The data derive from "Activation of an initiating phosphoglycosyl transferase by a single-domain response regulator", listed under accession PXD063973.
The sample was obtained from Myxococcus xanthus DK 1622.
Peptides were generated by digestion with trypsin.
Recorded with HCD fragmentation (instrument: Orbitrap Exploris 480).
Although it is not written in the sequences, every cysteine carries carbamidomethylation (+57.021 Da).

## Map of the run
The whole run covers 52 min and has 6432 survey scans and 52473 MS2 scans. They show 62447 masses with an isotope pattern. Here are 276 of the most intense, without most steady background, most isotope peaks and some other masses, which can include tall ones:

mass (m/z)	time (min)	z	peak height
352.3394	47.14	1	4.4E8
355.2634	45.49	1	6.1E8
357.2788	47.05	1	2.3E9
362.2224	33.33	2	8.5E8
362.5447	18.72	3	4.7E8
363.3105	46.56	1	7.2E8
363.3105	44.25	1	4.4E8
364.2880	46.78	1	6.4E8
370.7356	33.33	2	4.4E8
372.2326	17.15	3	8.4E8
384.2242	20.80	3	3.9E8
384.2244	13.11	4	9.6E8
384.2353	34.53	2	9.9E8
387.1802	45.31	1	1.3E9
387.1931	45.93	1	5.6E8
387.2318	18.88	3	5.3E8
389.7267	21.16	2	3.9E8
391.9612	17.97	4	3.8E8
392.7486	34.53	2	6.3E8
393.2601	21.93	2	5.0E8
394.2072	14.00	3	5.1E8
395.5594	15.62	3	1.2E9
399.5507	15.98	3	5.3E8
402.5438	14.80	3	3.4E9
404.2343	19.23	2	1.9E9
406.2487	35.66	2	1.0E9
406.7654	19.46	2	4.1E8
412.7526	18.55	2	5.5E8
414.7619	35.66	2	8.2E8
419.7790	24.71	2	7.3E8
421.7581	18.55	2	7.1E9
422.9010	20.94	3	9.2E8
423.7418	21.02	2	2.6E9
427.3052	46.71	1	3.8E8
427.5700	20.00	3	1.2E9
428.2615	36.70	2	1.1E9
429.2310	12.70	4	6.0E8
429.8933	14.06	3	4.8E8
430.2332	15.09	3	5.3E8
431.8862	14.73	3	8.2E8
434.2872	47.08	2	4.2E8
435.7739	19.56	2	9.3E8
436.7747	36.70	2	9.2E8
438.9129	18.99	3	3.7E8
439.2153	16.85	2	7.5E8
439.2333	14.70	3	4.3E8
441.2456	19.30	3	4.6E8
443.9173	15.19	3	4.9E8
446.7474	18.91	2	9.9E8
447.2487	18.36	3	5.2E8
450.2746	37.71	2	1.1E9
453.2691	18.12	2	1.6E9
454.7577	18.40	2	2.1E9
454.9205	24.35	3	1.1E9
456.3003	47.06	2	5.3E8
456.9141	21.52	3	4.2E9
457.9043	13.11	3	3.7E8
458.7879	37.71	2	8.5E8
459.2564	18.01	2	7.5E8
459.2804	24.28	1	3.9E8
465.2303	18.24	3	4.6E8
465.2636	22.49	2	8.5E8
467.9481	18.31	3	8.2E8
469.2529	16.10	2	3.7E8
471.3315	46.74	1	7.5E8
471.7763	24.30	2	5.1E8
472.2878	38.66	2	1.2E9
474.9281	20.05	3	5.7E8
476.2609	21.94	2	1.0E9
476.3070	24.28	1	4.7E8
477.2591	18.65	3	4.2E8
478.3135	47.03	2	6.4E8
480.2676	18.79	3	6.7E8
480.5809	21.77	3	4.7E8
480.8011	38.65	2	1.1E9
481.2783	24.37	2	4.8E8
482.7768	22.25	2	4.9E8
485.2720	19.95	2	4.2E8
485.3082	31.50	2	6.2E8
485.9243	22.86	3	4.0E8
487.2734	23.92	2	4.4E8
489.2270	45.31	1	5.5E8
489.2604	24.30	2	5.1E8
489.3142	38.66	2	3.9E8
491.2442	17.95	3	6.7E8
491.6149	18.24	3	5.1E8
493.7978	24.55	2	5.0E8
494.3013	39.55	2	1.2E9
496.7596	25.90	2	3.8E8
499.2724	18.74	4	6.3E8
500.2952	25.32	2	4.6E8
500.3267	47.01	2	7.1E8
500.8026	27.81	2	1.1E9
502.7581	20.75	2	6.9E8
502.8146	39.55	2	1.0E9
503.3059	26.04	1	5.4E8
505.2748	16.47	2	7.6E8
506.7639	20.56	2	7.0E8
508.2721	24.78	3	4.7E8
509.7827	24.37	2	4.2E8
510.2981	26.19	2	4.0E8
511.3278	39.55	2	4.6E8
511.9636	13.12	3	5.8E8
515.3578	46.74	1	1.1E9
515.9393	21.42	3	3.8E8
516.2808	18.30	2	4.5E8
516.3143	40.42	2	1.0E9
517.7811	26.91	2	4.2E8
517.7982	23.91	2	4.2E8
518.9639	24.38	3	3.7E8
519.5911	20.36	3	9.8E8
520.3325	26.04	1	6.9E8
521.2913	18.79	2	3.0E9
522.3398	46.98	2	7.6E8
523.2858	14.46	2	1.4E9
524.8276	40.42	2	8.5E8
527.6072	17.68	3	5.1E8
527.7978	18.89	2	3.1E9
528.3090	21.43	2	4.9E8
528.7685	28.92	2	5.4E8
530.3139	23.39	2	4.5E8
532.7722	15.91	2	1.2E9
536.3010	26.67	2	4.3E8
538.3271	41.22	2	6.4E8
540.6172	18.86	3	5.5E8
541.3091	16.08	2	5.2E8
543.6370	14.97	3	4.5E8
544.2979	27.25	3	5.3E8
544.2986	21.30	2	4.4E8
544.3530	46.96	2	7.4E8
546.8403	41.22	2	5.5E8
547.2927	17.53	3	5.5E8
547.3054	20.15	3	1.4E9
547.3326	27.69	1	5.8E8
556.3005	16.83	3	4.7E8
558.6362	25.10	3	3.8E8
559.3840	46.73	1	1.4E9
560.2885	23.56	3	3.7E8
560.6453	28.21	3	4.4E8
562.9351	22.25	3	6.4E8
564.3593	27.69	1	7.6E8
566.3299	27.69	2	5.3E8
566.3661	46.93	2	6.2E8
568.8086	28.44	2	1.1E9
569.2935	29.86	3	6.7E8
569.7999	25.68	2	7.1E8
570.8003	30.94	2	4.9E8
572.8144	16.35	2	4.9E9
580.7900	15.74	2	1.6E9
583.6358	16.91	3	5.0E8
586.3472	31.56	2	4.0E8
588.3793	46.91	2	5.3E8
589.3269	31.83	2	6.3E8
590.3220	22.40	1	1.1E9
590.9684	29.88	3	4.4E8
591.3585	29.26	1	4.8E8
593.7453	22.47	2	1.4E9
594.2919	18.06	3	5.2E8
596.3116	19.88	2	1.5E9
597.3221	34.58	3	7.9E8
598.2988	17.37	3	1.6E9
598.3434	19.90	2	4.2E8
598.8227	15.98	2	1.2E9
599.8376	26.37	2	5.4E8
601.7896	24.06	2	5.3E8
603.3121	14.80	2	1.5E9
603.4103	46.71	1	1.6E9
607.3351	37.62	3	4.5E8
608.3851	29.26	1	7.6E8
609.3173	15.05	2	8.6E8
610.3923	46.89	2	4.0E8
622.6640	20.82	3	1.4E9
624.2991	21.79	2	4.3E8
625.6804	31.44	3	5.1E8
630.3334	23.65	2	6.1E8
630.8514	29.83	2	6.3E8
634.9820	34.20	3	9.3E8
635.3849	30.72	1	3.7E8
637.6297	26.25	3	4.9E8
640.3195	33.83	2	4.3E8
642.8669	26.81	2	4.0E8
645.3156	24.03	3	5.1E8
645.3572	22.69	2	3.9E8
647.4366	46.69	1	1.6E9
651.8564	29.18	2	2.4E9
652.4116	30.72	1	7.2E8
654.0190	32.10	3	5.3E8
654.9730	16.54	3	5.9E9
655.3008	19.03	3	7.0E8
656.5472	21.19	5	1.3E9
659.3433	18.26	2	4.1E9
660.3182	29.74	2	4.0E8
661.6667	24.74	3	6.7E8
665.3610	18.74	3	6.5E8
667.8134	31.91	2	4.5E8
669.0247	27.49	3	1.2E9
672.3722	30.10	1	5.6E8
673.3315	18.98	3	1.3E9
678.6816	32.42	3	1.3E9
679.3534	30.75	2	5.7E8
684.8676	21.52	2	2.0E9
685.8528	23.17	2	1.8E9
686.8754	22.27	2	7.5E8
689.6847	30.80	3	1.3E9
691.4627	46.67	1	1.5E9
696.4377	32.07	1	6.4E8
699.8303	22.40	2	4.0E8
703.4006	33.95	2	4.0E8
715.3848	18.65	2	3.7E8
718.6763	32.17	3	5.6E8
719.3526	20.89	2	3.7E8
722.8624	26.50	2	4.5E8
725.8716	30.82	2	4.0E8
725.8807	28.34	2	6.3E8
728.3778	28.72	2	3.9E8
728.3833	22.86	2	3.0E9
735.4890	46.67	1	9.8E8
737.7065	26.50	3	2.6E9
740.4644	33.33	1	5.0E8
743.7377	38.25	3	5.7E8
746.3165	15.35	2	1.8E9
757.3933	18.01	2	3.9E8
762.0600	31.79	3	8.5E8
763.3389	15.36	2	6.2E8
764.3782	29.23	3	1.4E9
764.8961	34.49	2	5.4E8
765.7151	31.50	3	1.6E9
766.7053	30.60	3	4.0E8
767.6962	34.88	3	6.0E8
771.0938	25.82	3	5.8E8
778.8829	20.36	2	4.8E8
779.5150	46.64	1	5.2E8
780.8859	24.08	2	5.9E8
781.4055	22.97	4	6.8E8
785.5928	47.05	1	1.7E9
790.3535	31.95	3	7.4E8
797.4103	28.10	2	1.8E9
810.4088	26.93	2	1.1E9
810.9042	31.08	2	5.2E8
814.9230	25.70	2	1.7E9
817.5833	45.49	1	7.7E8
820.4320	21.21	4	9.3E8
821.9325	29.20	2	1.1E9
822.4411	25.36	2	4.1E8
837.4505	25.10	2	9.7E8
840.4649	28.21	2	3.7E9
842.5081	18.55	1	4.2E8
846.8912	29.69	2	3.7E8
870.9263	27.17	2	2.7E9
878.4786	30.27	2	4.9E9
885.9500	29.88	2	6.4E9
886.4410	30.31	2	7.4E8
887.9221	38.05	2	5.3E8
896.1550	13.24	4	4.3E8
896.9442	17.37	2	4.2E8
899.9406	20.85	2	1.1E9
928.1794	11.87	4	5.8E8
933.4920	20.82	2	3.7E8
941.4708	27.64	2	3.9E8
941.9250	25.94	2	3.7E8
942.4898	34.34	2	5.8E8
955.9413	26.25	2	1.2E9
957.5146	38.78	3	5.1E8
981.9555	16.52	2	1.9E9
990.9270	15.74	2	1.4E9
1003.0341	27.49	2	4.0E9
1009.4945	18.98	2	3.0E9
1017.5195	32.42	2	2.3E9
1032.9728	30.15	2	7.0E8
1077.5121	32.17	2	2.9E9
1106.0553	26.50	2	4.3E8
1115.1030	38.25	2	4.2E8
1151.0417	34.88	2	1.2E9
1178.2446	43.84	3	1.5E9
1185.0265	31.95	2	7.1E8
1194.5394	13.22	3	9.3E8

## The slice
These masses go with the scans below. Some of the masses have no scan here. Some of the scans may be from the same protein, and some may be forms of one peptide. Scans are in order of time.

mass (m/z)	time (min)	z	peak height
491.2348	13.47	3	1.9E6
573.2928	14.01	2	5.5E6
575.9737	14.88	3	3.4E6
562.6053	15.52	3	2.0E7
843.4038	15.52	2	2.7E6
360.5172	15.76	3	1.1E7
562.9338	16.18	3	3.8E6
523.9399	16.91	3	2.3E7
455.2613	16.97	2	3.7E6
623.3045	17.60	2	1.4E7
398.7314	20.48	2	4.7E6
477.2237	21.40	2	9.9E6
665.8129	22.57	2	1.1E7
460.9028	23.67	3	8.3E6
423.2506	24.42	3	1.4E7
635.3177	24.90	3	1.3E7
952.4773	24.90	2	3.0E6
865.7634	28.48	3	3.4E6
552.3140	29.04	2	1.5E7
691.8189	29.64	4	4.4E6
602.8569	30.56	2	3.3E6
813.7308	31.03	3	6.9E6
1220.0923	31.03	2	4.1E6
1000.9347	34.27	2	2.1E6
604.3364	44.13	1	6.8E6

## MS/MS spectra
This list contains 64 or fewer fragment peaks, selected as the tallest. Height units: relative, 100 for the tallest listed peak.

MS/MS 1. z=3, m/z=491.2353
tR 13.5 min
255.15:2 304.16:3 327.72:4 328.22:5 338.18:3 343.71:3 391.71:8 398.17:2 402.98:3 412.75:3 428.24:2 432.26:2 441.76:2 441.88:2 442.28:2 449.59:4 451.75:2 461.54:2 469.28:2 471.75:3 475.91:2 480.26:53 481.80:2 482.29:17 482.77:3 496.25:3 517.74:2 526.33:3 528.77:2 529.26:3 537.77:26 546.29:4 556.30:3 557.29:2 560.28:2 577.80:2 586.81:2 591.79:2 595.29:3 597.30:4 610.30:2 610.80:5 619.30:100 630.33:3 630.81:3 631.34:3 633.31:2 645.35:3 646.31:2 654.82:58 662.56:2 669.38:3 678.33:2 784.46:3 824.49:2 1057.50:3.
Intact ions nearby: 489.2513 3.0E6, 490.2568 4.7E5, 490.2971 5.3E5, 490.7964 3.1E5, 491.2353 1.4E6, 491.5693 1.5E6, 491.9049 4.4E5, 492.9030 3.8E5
Candidates: {"YAYDGSELQNRR": "99%"}
Protein: 3'(2'),5-bisphosphonucleoside 3'(2')-phosphohydrolase (MXAN_2369, Q1D9T4)
Fragment assignments:
343.71 y5^2+
398.17 b3
428.24 y3-NH3
451.75 y7^2+
471.75 y8-NH3^2+
480.26 y8^2+
528.77 y9-H2O^2+
537.77 y9^2+
556.30 y4-NH3
610.30 y10-H2O^2+
619.30 y10^2+
646.31 y11-NH3^2+
654.82 y11^2+
669.38 y5-NH3
1057.50 y9-NH3

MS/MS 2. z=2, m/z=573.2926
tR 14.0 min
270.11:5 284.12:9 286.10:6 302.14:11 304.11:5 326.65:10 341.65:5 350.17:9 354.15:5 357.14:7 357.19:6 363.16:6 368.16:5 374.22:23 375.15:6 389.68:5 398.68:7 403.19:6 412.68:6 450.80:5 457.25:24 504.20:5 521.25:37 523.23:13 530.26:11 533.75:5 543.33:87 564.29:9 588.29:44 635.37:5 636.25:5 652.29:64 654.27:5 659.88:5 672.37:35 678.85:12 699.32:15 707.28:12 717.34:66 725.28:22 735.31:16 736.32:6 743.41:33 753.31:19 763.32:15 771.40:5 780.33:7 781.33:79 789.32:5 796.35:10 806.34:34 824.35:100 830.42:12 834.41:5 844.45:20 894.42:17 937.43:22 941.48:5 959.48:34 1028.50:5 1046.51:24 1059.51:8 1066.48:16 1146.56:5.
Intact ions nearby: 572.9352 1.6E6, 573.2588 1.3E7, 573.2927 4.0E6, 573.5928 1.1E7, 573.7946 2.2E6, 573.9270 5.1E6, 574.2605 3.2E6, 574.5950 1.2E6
Candidates: {"VSDTAEPSALR": "99%"}
Protein: 3'(2'),5-bisphosphonucleoside 3'(2')-phosphohydrolase (MXAN_2369, Q1D9T4)
Fragment assignments:
284.12 b3-H2O
286.10 int. SDT-H2O
302.14 b3
304.11 int. SDT
375.15 int. SDTA
403.19 b4
543.33 y5
564.29 precursor-H2O^2+
672.37 y6
743.41 y7
844.45 y8
941.48 y9-H2O
959.48 y9
1028.50 y10-H2O
1046.51 y10
Likely interfering peptide: VGNHDETAIEMM(ox)QAR/3 at m/z 573.26, with y3 374.22, y4 521.25, b5 523.23, y5 652.29, b7 753.31, y6 781.33, b8 824.35, y7 894.42, b9 937.43, b10 1066.48

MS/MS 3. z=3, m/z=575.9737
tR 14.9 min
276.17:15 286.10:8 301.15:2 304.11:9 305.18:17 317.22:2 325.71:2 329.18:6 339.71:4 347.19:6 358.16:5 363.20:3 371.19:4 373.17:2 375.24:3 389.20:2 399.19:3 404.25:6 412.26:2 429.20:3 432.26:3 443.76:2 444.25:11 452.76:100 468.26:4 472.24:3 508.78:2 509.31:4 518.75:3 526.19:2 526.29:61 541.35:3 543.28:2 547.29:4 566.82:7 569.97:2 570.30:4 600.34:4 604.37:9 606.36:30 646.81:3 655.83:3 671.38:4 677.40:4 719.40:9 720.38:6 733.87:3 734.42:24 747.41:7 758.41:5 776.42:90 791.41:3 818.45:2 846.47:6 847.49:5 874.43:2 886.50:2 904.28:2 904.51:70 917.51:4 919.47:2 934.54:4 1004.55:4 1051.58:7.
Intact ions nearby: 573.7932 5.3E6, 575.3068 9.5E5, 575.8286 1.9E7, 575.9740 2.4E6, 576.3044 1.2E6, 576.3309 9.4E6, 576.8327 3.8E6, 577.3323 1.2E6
Candidates: no confident match
Several fragments fit a peptide of similar m/z: VFKGDSLVASK/2 at m/z 575.83, with y3 305.18, b3 375.24, b4 432.26, b5 547.29, y6 604.37, y7 719.40, b7 747.41, y8 776.42, b8 846.47, y9 904.51, b9 917.51, b10 1004.55, y10 1051.58

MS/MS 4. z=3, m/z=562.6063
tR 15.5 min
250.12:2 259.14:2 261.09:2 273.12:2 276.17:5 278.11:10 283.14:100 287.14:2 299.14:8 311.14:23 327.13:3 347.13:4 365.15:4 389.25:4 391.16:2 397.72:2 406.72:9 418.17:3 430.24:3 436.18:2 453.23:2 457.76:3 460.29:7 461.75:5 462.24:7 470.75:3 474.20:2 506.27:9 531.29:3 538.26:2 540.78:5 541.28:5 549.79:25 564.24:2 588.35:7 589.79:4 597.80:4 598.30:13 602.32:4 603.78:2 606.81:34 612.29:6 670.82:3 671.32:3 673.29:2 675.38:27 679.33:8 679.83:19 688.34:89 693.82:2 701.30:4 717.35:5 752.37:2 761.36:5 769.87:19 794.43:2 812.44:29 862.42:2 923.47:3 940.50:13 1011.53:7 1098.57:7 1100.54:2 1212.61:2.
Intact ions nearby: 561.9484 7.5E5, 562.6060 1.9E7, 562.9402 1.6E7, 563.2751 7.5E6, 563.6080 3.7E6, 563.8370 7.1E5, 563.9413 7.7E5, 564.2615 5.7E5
Candidates: {"FYYNSAQHSQALTR": "99%"}
Protein: General secretion pathway protein A (MXAN_5765, Q1D0C1)
Fragment assignments:
250.12 int. YN-CO
259.14 y2-NH3
273.12 int. NSA
276.17 y2
278.11 int. YN
283.14 a2
287.14 int. SAQ
299.14 int. YY-CO
311.14 b2
327.13 int. YY
347.13 int. YNS-H2O
365.15 int. YNS
389.25 y3
397.72 y7-H2O^2+
406.72 y7^2+
436.18 int. YNSA
460.29 y4
461.75 y8-H2O^2+
462.24 y8-NH3^2+
470.75 y8^2+
474.20 b3
506.27 y9^2+
540.78 y10-H2O^2+
549.79 y10^2+
588.35 y5
597.80 y11-H2O^2+
598.30 y11-NH3^2+
606.81 y11^2+
675.38 y6
679.33 y12-H2O^2+
679.83 y12-NH3^2+
688.34 y12^2+
761.36 y13-NH3^2+
769.87 y13^2+
794.43 y7-H2O
812.44 y7
923.47 y8-NH3
940.50 y8
1011.53 y9
1098.57 y10
1212.61 y11

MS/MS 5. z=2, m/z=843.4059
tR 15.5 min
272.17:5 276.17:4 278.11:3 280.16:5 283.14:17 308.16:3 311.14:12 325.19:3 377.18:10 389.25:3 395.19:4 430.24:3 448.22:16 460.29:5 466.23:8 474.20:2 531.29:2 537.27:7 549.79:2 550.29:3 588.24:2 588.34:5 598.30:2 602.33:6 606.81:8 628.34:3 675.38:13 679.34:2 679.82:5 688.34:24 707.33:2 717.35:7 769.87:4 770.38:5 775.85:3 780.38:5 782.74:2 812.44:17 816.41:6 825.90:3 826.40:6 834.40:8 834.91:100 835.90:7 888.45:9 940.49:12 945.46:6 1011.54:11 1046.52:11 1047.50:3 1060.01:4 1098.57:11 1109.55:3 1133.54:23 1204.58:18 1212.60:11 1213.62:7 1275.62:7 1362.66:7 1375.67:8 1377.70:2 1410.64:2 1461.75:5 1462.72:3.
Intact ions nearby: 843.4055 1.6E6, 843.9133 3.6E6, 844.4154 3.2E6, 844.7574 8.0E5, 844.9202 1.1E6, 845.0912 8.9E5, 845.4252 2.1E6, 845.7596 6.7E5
Same neutral mass as scan 4, at another charge and at about the same time. Shared peaks include that scan's y8, y9, y10, y10^2+, y11, y11^2+, y12^2+ and y13^2+.
Candidates: {"FYYNSAQHSQALTR": "99%"}
Protein: General secretion pathway protein A (MXAN_5765, Q1D0C1)
Fragment assignments:
276.17 y2
283.14 a2
311.14 b2
389.25 y3
460.29 y4
474.20 b3
549.79 y10^2+
550.29 y10^2+ isotope
588.24 b4
588.34 y5
598.30 y11-NH3^2+
606.81 y11^2+
675.38 y6
679.34 y12-H2O^2+
679.82 y12-NH3^2+
688.34 y12^2+
769.87 y13^2+
770.38 y13^2+ isotope
812.44 y7
834.40 precursor-H2O^2+
940.49 y8
1011.54 y9
1098.57 y10
1212.60 y11
1375.67 y12
1410.64 b12

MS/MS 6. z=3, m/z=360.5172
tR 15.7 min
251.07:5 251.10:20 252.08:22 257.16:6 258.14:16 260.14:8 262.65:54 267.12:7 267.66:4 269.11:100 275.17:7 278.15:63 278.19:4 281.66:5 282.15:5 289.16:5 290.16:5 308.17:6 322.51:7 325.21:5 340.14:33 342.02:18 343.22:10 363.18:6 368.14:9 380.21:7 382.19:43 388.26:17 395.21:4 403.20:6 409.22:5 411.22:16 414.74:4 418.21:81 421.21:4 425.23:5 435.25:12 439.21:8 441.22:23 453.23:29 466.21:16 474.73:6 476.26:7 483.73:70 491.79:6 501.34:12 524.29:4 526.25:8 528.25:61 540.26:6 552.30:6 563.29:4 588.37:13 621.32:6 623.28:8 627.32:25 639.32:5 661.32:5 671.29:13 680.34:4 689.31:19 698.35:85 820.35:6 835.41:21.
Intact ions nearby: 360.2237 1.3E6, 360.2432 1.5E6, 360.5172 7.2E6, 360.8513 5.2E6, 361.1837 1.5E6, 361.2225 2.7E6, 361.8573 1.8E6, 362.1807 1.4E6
Candidates: {"LMHAVSYMK": "99%"}
Protein: General secretion pathway protein A (MXAN_5765, Q1D0C1)
Fragment assignments:
251.10 int. SY
258.14 int. AVS
260.14 y2-H2O
269.11 int. MH
278.15 y2
308.17 int. HAV
340.14 int. MHA
382.19 b3
395.21 int. HAVS
418.21 y7^2+
421.21 int. AVSY
439.21 int. MHAV
441.22 y3
453.23 b4
474.73 y8-H2O^2+
483.73 y8^2+
528.25 y4
552.30 b5
621.32 b6-H2O
627.32 y5
639.32 b6
680.34 y6-H2O
698.35 y6
835.41 y7
Likely interfering peptide: KHNLSLLQK/3 at m/z 360.89, with y2 275.17, b3 380.21, y3 388.26, y4 501.34, y5 588.37

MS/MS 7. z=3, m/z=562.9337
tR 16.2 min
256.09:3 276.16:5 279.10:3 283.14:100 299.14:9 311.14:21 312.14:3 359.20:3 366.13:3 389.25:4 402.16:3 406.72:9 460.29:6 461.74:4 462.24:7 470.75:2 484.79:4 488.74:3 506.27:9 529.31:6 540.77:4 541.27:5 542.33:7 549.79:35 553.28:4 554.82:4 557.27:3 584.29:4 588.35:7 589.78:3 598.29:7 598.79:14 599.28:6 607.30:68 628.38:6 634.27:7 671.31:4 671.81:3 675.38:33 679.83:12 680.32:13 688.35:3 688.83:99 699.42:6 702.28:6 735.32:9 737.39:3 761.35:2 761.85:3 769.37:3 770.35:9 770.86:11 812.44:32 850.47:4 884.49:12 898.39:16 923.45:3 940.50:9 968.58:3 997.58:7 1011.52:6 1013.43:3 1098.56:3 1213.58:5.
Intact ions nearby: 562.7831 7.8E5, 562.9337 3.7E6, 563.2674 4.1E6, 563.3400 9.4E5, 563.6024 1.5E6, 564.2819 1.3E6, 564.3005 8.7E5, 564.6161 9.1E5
Compared with scan 5, this peptide measures about 0.98 Da heavier. Shared peaks include that scan's y3, y4, y5, y6, y7, y8, y10 and y10^2+. Moved by the same mass, divided by the ion's charge: that scan's y11 to 1213.58, y11^2+ to 607.30, y12^2+ to 688.83.
Candidates: {"FYYN(deam)SAQHSQALTR": "99%"}
Protein: General secretion pathway protein A (MXAN_5765, Q1D0C1)
Fragment assignments:
276.16 y2
279.10 int. YN(deam)
283.14 a2
311.14 b2
389.25 y3
402.16 int. N(deam)SAQ
406.72 y7^2+
460.29 y4
461.74 y8-H2O^2+
462.24 y8-NH3^2+
470.75 y8^2+
506.27 y9^2+
541.27 y10-NH3^2+
549.79 y10^2+
588.35 y5
598.29 y11-H2O^2+
598.79 y11-NH3^2+
607.30 y11^2+
675.38 y6
679.83 y12-H2O^2+
680.32 y12-NH3^2+
688.83 y12^2+
761.35 y13-H2O^2+
761.85 y13-NH3^2+
812.44 y7
940.50 y8
1098.56 y10
1213.58 y11

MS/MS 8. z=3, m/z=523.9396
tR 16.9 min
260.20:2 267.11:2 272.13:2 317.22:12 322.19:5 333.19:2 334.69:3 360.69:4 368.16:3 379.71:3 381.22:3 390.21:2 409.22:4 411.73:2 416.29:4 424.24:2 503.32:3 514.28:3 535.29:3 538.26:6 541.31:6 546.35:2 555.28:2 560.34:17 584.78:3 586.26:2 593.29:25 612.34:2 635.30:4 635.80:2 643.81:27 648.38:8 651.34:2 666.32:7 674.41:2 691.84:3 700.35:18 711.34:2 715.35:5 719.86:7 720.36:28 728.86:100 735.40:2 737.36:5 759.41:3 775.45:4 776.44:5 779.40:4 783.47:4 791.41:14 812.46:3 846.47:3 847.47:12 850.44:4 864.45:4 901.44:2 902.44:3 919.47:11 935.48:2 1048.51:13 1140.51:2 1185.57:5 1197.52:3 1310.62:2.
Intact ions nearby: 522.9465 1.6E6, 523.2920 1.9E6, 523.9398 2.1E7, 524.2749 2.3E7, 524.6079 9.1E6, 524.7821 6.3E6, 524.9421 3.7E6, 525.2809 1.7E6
Candidates: {"LGITHEQACGSVGLK": "99%"}
Protein: 3'(2'),5-bisphosphonucleoside 3'(2')-phosphohydrolase (MXAN_2369, Q1D9T4)
Fragment assignments:
260.20 y2
267.11 int. HE
317.22 y3
360.69 y7^2+
368.16 int. THE
390.21 b7^2+
409.22 int. GITH
416.29 y4
503.32 y5
560.34 y6
584.78 y11-NH3^2+
593.29 y11^2+
635.30 y12-NH3^2+
643.81 y12^2+
651.34 b6
691.84 y13-NH3^2+
700.35 y13^2+
719.86 y14-H2O^2+
720.36 y7
728.86 y14^2+
791.41 y8
850.44 b8
902.44 y9-NH3
919.47 y9
1048.51 y10
1185.57 y11
1310.62 b13
Likely interfering peptide: AEAQLM(ox)LQK/2 at m/z 524.28, with b3 272.13, y4 535.29, y5 648.38, y6 776.44, y7 847.47, b8 901.44

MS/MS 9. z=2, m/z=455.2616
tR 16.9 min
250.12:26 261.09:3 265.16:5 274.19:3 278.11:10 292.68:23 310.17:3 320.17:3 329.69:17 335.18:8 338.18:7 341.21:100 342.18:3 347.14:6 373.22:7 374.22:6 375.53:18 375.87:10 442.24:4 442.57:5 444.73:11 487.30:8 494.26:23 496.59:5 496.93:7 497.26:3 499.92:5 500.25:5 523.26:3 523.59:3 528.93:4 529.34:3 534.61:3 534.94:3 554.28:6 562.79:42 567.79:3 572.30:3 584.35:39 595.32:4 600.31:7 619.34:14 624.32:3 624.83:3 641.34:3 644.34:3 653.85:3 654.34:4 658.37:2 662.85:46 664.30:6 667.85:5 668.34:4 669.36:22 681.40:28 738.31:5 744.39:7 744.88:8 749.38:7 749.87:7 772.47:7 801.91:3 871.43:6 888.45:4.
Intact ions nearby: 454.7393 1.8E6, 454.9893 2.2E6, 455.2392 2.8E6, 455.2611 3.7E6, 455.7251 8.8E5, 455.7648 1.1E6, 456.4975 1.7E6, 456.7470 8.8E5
Candidates: {"LDPPLAQR": "95%"}
Protein: General secretion pathway protein A (MXAN_5765, Q1D0C1)
Fragment assignments:
292.68 y5^2+
341.21 y6^2+
374.22 y3
487.30 y4
584.35 y5
681.40 y6

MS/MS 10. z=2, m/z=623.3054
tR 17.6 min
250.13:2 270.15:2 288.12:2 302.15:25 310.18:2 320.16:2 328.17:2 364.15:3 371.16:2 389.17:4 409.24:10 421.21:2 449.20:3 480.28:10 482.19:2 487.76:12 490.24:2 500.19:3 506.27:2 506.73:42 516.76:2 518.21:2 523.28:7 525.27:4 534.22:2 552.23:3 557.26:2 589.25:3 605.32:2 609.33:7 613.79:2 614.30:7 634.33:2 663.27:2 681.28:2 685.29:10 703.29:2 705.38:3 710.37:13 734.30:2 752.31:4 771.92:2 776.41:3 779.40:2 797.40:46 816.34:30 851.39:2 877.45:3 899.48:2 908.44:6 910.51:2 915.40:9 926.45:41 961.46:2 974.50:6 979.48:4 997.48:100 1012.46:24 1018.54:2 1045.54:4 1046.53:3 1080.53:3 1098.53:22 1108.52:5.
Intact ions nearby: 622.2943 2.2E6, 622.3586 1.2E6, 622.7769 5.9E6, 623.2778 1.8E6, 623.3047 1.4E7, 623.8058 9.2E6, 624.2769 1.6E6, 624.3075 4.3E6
Candidates: {"FTAESTEAYVK": "99%"}
Protein: General secretion pathway protein A (MXAN_5765, Q1D0C1)
Fragment assignments:
288.12 int. AES
302.15 b3-H2O
320.16 b3
364.15 int. EAY
389.17 int. TAES
409.24 y3
421.21 a4
449.20 b4
480.28 y4
490.24 y9-H2O^2+
609.33 y5
614.30 precursor-H2O^2+
710.37 y6
779.40 y7-H2O
797.40 y7
908.44 y8-H2O
926.45 y8
979.48 y9-H2O
997.48 y9
1080.53 y10-H2O
1098.53 y10

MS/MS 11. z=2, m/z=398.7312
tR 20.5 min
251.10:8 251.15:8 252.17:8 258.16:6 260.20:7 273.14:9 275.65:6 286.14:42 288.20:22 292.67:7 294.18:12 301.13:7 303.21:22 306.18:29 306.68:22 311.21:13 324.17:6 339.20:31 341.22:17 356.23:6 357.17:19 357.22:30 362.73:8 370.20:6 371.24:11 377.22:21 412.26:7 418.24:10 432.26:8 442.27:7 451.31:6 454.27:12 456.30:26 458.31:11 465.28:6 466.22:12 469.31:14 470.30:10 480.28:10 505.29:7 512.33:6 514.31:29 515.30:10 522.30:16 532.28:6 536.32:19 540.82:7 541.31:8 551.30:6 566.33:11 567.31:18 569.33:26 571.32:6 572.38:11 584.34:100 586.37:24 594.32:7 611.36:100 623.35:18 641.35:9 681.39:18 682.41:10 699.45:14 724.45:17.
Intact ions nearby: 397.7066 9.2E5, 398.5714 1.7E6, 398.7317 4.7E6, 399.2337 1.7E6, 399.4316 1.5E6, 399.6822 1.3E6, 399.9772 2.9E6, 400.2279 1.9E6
Candidates: {"NLKLDPP": "99%"}
Protein: General secretion pathway protein A (MXAN_5765, Q1D0C1)
Fragment assignments:
292.67 b5^2+
339.20 b3-NH3
356.23 b3
451.31 b4-H2O
469.31 b4
470.30 int. LKLD
566.33 b5-H2O
567.31 b5-NH3
569.33 y5
584.34 b5
681.39 b6
682.41 y6

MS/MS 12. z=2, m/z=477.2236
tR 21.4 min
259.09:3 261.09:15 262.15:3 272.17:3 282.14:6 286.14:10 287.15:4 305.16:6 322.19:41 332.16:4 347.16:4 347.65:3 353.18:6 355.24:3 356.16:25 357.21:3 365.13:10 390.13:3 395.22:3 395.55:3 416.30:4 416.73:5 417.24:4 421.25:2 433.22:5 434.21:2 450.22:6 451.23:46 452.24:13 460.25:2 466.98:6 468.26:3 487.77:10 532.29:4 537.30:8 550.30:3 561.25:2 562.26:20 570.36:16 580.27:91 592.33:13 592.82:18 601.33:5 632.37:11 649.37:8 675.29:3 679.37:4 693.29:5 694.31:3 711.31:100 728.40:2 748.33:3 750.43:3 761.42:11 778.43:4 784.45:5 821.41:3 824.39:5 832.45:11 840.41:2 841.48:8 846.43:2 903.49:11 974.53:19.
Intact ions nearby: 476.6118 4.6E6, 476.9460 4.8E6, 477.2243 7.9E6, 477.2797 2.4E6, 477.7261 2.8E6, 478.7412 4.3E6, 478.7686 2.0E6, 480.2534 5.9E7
Candidates: {"ELMEEFR": "99%"}
Protein: General secretion pathway protein A (MXAN_5765, Q1D0C1)
Fragment assignments:
259.09 int. EE
261.09 int. ME
305.16 y2-NH3
322.19 y2
347.16 y5-H2O^2+
356.16 y5^2+
390.13 int. MEE
433.22 y3-H2O
451.23 y3
562.26 y4-H2O
580.27 y4
711.31 y5
Likely interfering peptide: LLQVAAAESELRK/3 at m/z 476.61, with b3 355.24, y3 416.30, y5 632.37, y6 761.42, y7 832.45, y8 903.49, y9 974.53

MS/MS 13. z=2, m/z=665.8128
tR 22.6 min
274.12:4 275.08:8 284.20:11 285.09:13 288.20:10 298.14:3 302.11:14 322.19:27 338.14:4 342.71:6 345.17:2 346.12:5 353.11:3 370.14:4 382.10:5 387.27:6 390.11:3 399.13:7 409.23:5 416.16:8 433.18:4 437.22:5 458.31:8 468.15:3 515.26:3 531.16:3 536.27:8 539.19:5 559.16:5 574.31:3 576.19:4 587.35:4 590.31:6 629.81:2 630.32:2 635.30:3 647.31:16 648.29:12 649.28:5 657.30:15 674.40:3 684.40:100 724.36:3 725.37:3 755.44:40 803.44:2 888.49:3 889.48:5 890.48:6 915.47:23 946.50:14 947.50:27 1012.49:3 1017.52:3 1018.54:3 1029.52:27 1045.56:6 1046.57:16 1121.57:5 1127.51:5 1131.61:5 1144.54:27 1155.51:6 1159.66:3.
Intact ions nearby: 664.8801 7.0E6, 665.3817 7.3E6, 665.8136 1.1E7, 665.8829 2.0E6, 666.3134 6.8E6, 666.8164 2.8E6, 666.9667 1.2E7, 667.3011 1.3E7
Candidates: {"WDNCAPEAVLR": "99%"}
Protein: 3'(2'),5-bisphosphonucleoside 3'(2')-phosphohydrolase (MXAN_2369, Q1D9T4)
Fragment assignments:
274.12 a2
275.08 int. NC
284.20 int. AVL
288.20 y2
298.14 int. APE
302.11 b2
342.71 y6^2+
346.12 int. NCA
387.27 y3
390.11 int. DNC
399.13 b3-NH3
416.16 b3
458.31 y4
515.26 y9^2+
559.16 b4-NH3
576.19 b4
587.35 y5
657.30 precursor-NH3^2+
684.40 y6
755.44 y7
915.47 y8
1012.49 y9-NH3
1029.52 y9
1127.51 y10-NH3
1144.54 y10

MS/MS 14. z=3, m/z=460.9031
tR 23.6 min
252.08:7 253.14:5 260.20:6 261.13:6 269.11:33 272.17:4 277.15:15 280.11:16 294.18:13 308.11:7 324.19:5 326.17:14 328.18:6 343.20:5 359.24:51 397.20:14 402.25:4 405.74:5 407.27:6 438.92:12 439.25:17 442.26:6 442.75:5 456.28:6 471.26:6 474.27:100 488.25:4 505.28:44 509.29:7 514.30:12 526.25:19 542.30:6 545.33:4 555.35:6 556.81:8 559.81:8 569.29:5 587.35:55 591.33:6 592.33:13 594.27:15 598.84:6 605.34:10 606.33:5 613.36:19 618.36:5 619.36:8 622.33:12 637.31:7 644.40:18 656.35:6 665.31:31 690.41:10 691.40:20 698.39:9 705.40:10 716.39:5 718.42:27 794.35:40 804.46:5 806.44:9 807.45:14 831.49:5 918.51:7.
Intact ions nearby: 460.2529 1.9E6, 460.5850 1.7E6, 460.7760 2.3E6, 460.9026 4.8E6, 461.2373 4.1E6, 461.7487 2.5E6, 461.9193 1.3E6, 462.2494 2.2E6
Candidates: {"MHPLDAELDIAR": "99%"}
Protein: 3'(2'),5-bisphosphonucleoside 3'(2')-phosphohydrolase (MXAN_2369, Q1D9T4)
Fragment assignments:
269.11 b2
294.18 y5^2+
326.17 int. PLD
359.24 y3
397.20 int. PLDA
474.27 y4
526.25 int. PLDAE
556.81 y10^2+
587.35 y5
594.27 b5
637.31 a6
665.31 b6
698.39 y6-H2O
716.39 y6
794.35 b7

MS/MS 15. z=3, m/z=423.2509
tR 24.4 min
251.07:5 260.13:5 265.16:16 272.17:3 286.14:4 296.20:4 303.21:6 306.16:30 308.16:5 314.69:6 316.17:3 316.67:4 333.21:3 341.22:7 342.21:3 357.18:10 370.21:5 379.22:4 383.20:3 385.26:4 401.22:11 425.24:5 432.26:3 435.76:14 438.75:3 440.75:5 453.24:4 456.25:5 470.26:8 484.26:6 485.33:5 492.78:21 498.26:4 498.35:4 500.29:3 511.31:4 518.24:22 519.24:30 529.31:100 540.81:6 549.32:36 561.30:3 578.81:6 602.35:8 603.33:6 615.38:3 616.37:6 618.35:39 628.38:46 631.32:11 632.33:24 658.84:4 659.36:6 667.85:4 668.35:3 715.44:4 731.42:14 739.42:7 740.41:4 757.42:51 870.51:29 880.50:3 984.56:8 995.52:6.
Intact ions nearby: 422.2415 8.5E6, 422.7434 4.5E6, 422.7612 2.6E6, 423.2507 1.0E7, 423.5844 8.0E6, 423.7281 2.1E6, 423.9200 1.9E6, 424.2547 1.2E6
Candidates: {"GLLNLEVPERK": "99%"}
Protein: General secretion pathway protein A (MXAN_5765, Q1D0C1)
Fragment assignments:
265.16 y4^2+
303.21 y2
314.69 y5^2+
341.22 int. LLN
357.18 int. NLE
370.21 y6-H2O^2+
379.22 y6^2+
383.20 int. PER
432.26 y3
435.76 y7^2+
456.25 int. NLEV
470.26 int. LNLE
492.78 y8^2+
529.31 y4
540.81 y9-NH3^2+
549.32 y9^2+
628.38 y5
757.42 y6
870.51 y7
984.56 y8

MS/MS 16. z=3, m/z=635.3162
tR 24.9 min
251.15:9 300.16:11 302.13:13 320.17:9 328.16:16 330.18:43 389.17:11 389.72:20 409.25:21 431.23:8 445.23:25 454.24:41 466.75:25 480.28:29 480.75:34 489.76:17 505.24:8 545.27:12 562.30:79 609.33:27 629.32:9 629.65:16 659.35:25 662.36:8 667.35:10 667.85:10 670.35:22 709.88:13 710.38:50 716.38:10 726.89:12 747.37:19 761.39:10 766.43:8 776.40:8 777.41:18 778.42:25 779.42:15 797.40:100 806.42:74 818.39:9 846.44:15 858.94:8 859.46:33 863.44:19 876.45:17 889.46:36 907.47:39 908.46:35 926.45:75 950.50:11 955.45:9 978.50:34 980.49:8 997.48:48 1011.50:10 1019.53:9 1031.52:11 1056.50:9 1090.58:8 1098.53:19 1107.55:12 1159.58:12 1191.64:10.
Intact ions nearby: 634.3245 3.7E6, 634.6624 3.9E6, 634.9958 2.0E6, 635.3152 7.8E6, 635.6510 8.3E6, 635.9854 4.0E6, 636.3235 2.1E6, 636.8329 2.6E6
Compared with scan 10, the neutral mass is about 658.33 Da heavier. Recurring here: scan 10's y3, y4, y5, y6, y7, y8, y9 and y10. Moved by the same mass: scan 10's b3 to 978.50 (b8 here), b4 to 1107.55 (b9 here).
Candidates: {"YRLEPFTAESTEAYVK": "99%"}
Protein: General secretion pathway protein A (MXAN_5765, Q1D0C1)
Fragment assignments:
302.13 int. TAE
320.17 b2
330.18 b5^2+
389.17 int. TAES
409.25 y3
445.23 b7-H2O^2+
454.24 b7^2+
480.28 y4
480.75 b8-H2O^2+
489.76 b8^2+
545.27 b4-NH3
562.30 b4
609.33 y5
629.32 precursor-H2O^3+
629.65 precursor-NH3^3+
659.35 b5
710.38 y6
778.42 a6
797.40 y7
806.42 b6
889.46 b7-H2O
907.47 b7
926.45 y8
950.50 a8
978.50 b8
997.48 y9
1098.53 y10
1107.55 b9

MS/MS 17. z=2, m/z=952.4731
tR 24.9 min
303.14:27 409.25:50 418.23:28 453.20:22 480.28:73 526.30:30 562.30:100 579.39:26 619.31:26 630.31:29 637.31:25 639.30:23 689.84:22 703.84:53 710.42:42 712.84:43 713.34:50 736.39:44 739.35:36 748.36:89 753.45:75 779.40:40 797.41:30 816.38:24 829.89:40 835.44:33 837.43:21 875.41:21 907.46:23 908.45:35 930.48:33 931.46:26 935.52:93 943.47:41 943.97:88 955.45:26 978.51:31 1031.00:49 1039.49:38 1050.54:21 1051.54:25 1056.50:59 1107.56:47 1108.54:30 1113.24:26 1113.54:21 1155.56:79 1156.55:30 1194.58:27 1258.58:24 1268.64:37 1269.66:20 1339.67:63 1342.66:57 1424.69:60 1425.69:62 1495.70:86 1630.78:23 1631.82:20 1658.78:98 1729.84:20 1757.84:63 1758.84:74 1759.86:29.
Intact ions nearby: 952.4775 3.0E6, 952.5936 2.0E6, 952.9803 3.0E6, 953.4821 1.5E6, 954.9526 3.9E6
The same neutral mass as scan 16, at another charge and at about the same time. Shared peaks include that scan's b4, b7, b8, b9, y3, y4 and y7.
Candidates: {"YRLEPFTAESTEAYVK": "99%"}
Protein: General secretion pathway protein A (MXAN_5765, Q1D0C1)
Fragment assignments:
303.14 b2-NH3
409.25 y3
480.28 y4
562.30 b4
703.84 b12-H2O^2+
712.84 b12^2+
713.34 b12^2+ isotope
739.35 b13-H2O^2+
748.36 b13^2+
779.40 y7-H2O
797.41 y7
829.89 b14^2+
907.46 b7
908.45 y8-H2O
943.47 precursor-H2O^2+
943.97 precursor-NH3^2+
978.51 b8
1107.56 b9
1194.58 b10
1342.66 y12
1424.69 b12
1425.69 b12 isotope
1495.70 b13
1630.78 a14
1658.78 b14
1729.84 a15
1757.84 b15
1758.84 b15 isotope

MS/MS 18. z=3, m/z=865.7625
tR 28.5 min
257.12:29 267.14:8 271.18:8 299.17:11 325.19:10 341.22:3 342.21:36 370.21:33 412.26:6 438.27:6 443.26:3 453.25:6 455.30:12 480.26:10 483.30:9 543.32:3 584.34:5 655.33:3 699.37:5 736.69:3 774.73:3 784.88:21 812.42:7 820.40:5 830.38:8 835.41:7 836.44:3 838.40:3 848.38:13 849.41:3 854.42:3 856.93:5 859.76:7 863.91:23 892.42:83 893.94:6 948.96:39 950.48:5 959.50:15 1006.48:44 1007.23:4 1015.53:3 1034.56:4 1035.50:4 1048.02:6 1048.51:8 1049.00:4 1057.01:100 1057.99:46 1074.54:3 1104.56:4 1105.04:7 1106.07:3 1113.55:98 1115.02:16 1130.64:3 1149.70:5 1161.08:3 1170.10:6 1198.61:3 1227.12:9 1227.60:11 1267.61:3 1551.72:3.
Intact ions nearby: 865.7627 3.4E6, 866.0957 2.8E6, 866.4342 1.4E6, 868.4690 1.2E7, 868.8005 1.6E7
Candidates: {"AAGGILTDLGGTPYAYDGSELQNRR": "99%"}
Protein: 3'(2'),5-bisphosphonucleoside 3'(2')-phosphohydrolase (MXAN_2369, Q1D9T4)
Fragment assignments:
257.12 b4
299.17 int. AGGI
341.22 int. GGIL
342.21 a5
370.21 b5
455.30 a6
480.26 y8^2+
483.30 b6
584.34 b7
699.37 b8
784.88 y13^2+
835.41 y14^2+
859.76 precursor-H2O^3+
863.91 y15^2+
892.42 y16^2+
948.96 y17^2+
959.50 y8
1006.48 y18^2+
1057.01 y19^2+
1074.54 y9
1104.56 y20-H2O^2+
1105.04 y20-NH3^2+
1113.55 y20^2+
1161.08 y21-H2O^2+
1170.10 y21^2+
1198.61 y22^2+
1227.12 y23^2+
1551.72 y13-NH3

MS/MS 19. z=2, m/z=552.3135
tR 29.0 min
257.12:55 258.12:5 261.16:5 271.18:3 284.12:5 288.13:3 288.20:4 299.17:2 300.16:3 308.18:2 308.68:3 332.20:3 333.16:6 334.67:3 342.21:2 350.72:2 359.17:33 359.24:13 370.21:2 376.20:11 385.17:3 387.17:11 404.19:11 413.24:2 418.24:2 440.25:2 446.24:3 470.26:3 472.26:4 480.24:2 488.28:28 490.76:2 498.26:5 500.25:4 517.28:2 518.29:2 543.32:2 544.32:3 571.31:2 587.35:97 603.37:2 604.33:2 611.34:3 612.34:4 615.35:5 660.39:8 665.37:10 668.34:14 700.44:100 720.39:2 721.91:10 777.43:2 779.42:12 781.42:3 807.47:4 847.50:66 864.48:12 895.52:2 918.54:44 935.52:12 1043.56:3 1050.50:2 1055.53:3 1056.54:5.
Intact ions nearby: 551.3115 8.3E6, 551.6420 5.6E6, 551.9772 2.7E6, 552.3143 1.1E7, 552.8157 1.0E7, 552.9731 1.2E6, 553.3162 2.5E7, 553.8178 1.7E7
Candidates: {"ANAFIVEALR": "99%"}
Protein: 3'(2'),5-bisphosphonucleoside 3'(2')-phosphohydrolase (MXAN_2369, Q1D9T4)
Fragment assignments:
257.12 b3
261.16 int. FI
271.18 y2-NH3
288.20 y2
300.16 int. VEA
332.20 int. AFI
333.16 int. NAF
342.21 y3-NH3
350.72 y6^2+
359.24 y3
376.20 a4
387.17 b4-NH3
404.19 b4
413.24 int. IVEA
446.24 int. NAFI
488.28 y4
500.25 b5-NH3
517.28 b5
587.35 y5
700.44 y6
847.50 y7
918.54 y8

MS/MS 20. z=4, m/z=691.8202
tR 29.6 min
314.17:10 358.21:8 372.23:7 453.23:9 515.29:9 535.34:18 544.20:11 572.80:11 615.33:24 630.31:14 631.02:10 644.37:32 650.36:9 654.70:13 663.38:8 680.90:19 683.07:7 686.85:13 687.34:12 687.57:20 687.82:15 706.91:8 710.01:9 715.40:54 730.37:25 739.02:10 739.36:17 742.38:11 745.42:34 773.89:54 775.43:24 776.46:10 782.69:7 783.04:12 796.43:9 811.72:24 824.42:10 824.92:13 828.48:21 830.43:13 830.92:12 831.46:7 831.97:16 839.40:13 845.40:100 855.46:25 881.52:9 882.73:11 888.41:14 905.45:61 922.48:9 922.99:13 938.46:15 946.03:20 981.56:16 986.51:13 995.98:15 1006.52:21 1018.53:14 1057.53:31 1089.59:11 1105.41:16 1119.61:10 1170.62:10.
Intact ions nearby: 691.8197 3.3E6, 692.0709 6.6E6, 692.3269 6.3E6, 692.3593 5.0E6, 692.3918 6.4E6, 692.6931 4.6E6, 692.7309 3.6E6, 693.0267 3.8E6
Candidates: {"TETSMSHDSEISSIDDAIRDIQEGK": "99%"}
Protein: 3,4-dihydroxy-2-butanone 4-phosphate synthase (ribB, A0AAE6G099)
Fragment assignments:
515.29 y9^2+
544.20 b10-H2O^2+
572.80 y10^2+
630.31 y11^2+
686.85 y12^2+
687.57 precursor-NH3^4+
687.82 precursor-NH3^4+ isotope
710.01 y19^3+
730.37 y13^2+
739.02 y20^3+
739.36 y20^3+ isotope
773.89 y14^2+
782.69 y21^3+
783.04 y21^3+ isotope
811.72 y22^3+
830.43 y15^2+
845.40 y23^3+
888.41 y24^3+
938.46 y17^2+
995.98 y18^2+
1105.41 b10
Likely interfering peptide: GKVVDGDAIMAICTGELVAR/3 at m/z 692.36, with y6 644.37, b8 742.38, y7 745.42, b9 855.46, y8 905.45, y9 1018.53, b11 1057.53, b12 1170.62

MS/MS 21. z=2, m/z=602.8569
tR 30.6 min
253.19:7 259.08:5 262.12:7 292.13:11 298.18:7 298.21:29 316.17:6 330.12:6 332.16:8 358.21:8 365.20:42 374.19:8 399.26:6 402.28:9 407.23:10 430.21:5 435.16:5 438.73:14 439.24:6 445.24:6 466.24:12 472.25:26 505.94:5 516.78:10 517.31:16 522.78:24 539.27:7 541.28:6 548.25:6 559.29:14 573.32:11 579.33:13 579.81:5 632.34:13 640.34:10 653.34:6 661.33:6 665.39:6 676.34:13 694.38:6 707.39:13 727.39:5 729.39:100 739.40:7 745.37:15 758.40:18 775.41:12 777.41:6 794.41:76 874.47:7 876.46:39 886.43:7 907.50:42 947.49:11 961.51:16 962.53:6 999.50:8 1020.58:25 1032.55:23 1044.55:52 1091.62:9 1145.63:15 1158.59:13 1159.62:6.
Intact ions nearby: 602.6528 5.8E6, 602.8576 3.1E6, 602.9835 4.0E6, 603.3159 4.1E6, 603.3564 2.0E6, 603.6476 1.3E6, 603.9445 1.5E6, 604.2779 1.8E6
Candidates: {"LALLSQLYQR": "99%"}
Protein: General secretion pathway protein A (MXAN_5765, Q1D0C1)
Fragment assignments:
298.21 b3
445.24 y7-H2O^2+
466.24 y3
579.33 y4
707.39 y5
794.41 y6
907.50 y7
1020.58 y8
1091.62 y9
Likely interfering peptide: LSEM(ox)ALLASVVHTYQK/3 at m/z 602.65, with y5 676.34, y6 775.41, y8 961.51, y9 1032.55, y10 1145.63

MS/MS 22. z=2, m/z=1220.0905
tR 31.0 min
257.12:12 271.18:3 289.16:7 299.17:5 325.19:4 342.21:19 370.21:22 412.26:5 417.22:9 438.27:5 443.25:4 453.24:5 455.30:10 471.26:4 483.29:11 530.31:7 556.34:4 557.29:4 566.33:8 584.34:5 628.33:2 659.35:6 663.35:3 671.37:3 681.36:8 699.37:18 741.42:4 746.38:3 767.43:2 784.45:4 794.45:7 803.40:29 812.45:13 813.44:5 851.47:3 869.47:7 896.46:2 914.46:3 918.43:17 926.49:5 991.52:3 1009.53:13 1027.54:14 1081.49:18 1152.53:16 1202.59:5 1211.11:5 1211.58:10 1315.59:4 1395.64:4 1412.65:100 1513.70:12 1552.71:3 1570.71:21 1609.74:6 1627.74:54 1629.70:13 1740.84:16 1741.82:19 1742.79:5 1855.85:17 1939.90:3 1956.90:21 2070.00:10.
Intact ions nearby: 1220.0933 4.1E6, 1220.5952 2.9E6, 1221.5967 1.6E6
Compared with scan 18, the neutral mass is about 156.10 Da lighter. Shared peaks include scan 18's b4, b5, b6, b7 and b8. Moved by the same mass: that scan's y8 to 803.40 (y7 here), y9 to 918.43 (y8 here).
Candidates: {"AAGGILTDLGGTPYAYDGSELQNR": "99%"}
Protein: 3'(2'),5-bisphosphonucleoside 3'(2')-phosphohydrolase (MXAN_2369, Q1D9T4)
Fragment assignments:
257.12 b4
289.16 y2
299.17 int. AGGI
342.21 a5
370.21 b5
417.22 y3
455.30 a6
483.29 b6
530.31 y4
556.34 a7
566.33 b7-H2O
584.34 b7
659.35 y5
671.37 a8
681.36 b8-H2O
699.37 b8
746.38 y6
784.45 a9
794.45 b9-H2O
803.40 y7
812.45 b9
851.47 b10-H2O
869.47 b10
918.43 y8
926.49 b11
1009.53 b12-H2O
1027.54 b12
1081.49 y9
1152.53 y10
1211.58 precursor-NH3^2+
1315.59 y11
1412.65 y12
1513.70 y13
1552.71 y14-H2O
1570.71 y14
1609.74 y15-H2O
1627.74 y15
1855.85 y17
1956.90 y18

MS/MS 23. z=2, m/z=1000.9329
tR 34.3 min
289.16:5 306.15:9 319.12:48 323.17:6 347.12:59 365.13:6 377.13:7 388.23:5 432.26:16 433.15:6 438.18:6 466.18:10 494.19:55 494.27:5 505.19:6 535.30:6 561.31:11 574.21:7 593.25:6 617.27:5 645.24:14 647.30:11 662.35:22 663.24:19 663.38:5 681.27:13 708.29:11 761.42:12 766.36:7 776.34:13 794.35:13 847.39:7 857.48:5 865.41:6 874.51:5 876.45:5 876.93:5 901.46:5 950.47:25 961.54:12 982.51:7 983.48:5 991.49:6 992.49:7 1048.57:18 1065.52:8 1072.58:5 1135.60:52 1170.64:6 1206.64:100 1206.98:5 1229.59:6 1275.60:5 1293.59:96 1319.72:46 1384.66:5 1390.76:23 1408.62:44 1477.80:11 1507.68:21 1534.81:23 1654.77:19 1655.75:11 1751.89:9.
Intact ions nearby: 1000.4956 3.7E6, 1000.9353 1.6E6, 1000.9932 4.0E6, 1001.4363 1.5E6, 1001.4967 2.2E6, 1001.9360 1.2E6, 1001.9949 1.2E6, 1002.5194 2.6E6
Candidates: {"CWFVDPMDGTQEFVNR": "99%"}
Protein: 3'(2'),5-bisphosphonucleoside 3'(2')-phosphohydrolase (MXAN_2369, Q1D9T4)
Fragment assignments:
289.16 y2
319.12 a2
347.12 b2
388.23 y3
466.18 a3
494.19 b3
535.30 y4
593.25 b4
647.30 y11^2+
708.29 b5
950.47 y8
1293.59 y11
1408.62 y12
1507.68 y13
1654.77 y14
Likely interfering peptide: TFGCGSAIASSSLVTEWVK/2 at m/z 1000.49, with b3 306.15, y3 432.26, y5 662.35, b7 681.27, y6 761.42, b8 794.35, y7 874.51, y8 961.54, y9 1048.57, y10 1135.60, y11 1206.64, y12 1319.72, y13 1390.76, y15 1534.81

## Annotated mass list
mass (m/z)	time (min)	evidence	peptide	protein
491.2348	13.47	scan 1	YAYDGSELQNRR	3'(2'),5-bisphosphonucleoside 3'(2')-phosphohydrolase (Q1D9T4)
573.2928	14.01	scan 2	VSDTAEPSALR	3'(2'),5-bisphosphonucleoside 3'(2')-phosphohydrolase (Q1D9T4)
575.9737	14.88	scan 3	no label	-
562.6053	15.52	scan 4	FYYNSAQHSQALTR	General secretion pathway protein A (Q1D0C1)
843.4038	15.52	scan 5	FYYNSAQHSQALTR	General secretion pathway protein A (Q1D0C1)
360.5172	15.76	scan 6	LMHAVSYMK	General secretion pathway protein A (Q1D0C1)
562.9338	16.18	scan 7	FYYN(deam)SAQHSQALTR	General secretion pathway protein A (Q1D0C1)
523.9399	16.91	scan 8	LGITHEQACGSVGLK	3'(2'),5-bisphosphonucleoside 3'(2')-phosphohydrolase (Q1D9T4)
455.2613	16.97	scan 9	LDPPLAQR	General secretion pathway protein A (Q1D0C1)
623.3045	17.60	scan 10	FTAESTEAYVK	General secretion pathway protein A (Q1D0C1)
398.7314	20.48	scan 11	NLKLDPP	General secretion pathway protein A (Q1D0C1)
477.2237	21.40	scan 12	ELMEEFR	General secretion pathway protein A (Q1D0C1)
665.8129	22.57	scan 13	WDNCAPEAVLR	3'(2'),5-bisphosphonucleoside 3'(2')-phosphohydrolase (Q1D9T4)
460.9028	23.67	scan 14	MHPLDAELDIAR	3'(2'),5-bisphosphonucleoside 3'(2')-phosphohydrolase (Q1D9T4)
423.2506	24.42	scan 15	GLLNLEVPERK	General secretion pathway protein A (Q1D0C1)
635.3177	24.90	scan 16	YRLEPFTAESTEAYVK	General secretion pathway protein A (Q1D0C1)
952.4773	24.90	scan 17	YRLEPFTAESTEAYVK	General secretion pathway protein A (Q1D0C1)
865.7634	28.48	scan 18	AAGGILTDLGGTPYAYDGSELQNRR	3'(2'),5-bisphosphonucleoside 3'(2')-phosphohydrolase (Q1D9T4)
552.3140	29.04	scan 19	ANAFIVEALR	3'(2'),5-bisphosphonucleoside 3'(2')-phosphohydrolase (Q1D9T4)
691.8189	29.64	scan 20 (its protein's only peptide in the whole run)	TETSMSHDSEISSIDDAIRDIQEGK	ribB (rests on one peptide)
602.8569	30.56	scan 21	LALLSQLYQR	General secretion pathway protein A (Q1D0C1)
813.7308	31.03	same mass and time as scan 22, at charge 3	AAGGILTDLGGTPYAYDGSELQNR	3'(2'),5-bisphosphonucleoside 3'(2')-phosphohydrolase (Q1D9T4)
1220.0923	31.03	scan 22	AAGGILTDLGGTPYAYDGSELQNR	3'(2'),5-bisphosphonucleoside 3'(2')-phosphohydrolase (Q1D9T4)
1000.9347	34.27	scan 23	CWFVDPMDGTQEFVNR	3'(2'),5-bisphosphonucleoside 3'(2')-phosphohydrolase (Q1D9T4)
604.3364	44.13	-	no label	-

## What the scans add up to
- Scans 1, 2, 8, 13, 14, 18, 19, 22 and 23: 9 peptides of 3'(2'),5-bisphosphonucleoside 3'(2')-phosphohydrolase (MXAN_2369, Q1D9T4). These scans cover residues 1-12, 49-58, 83-98, 149-159, 178-192 and 214-249 of its 277 residues.
- Scans 4, 5, 6, 7, 9, 10, 11, 12, 15, 16, 17 and 21: 9 peptides of General secretion pathway protein A (MXAN_5765, Q1D0C1). These scans cover residues 23-45, 109-118, 143-160, 175-185 and 190-205 of its 314 residues.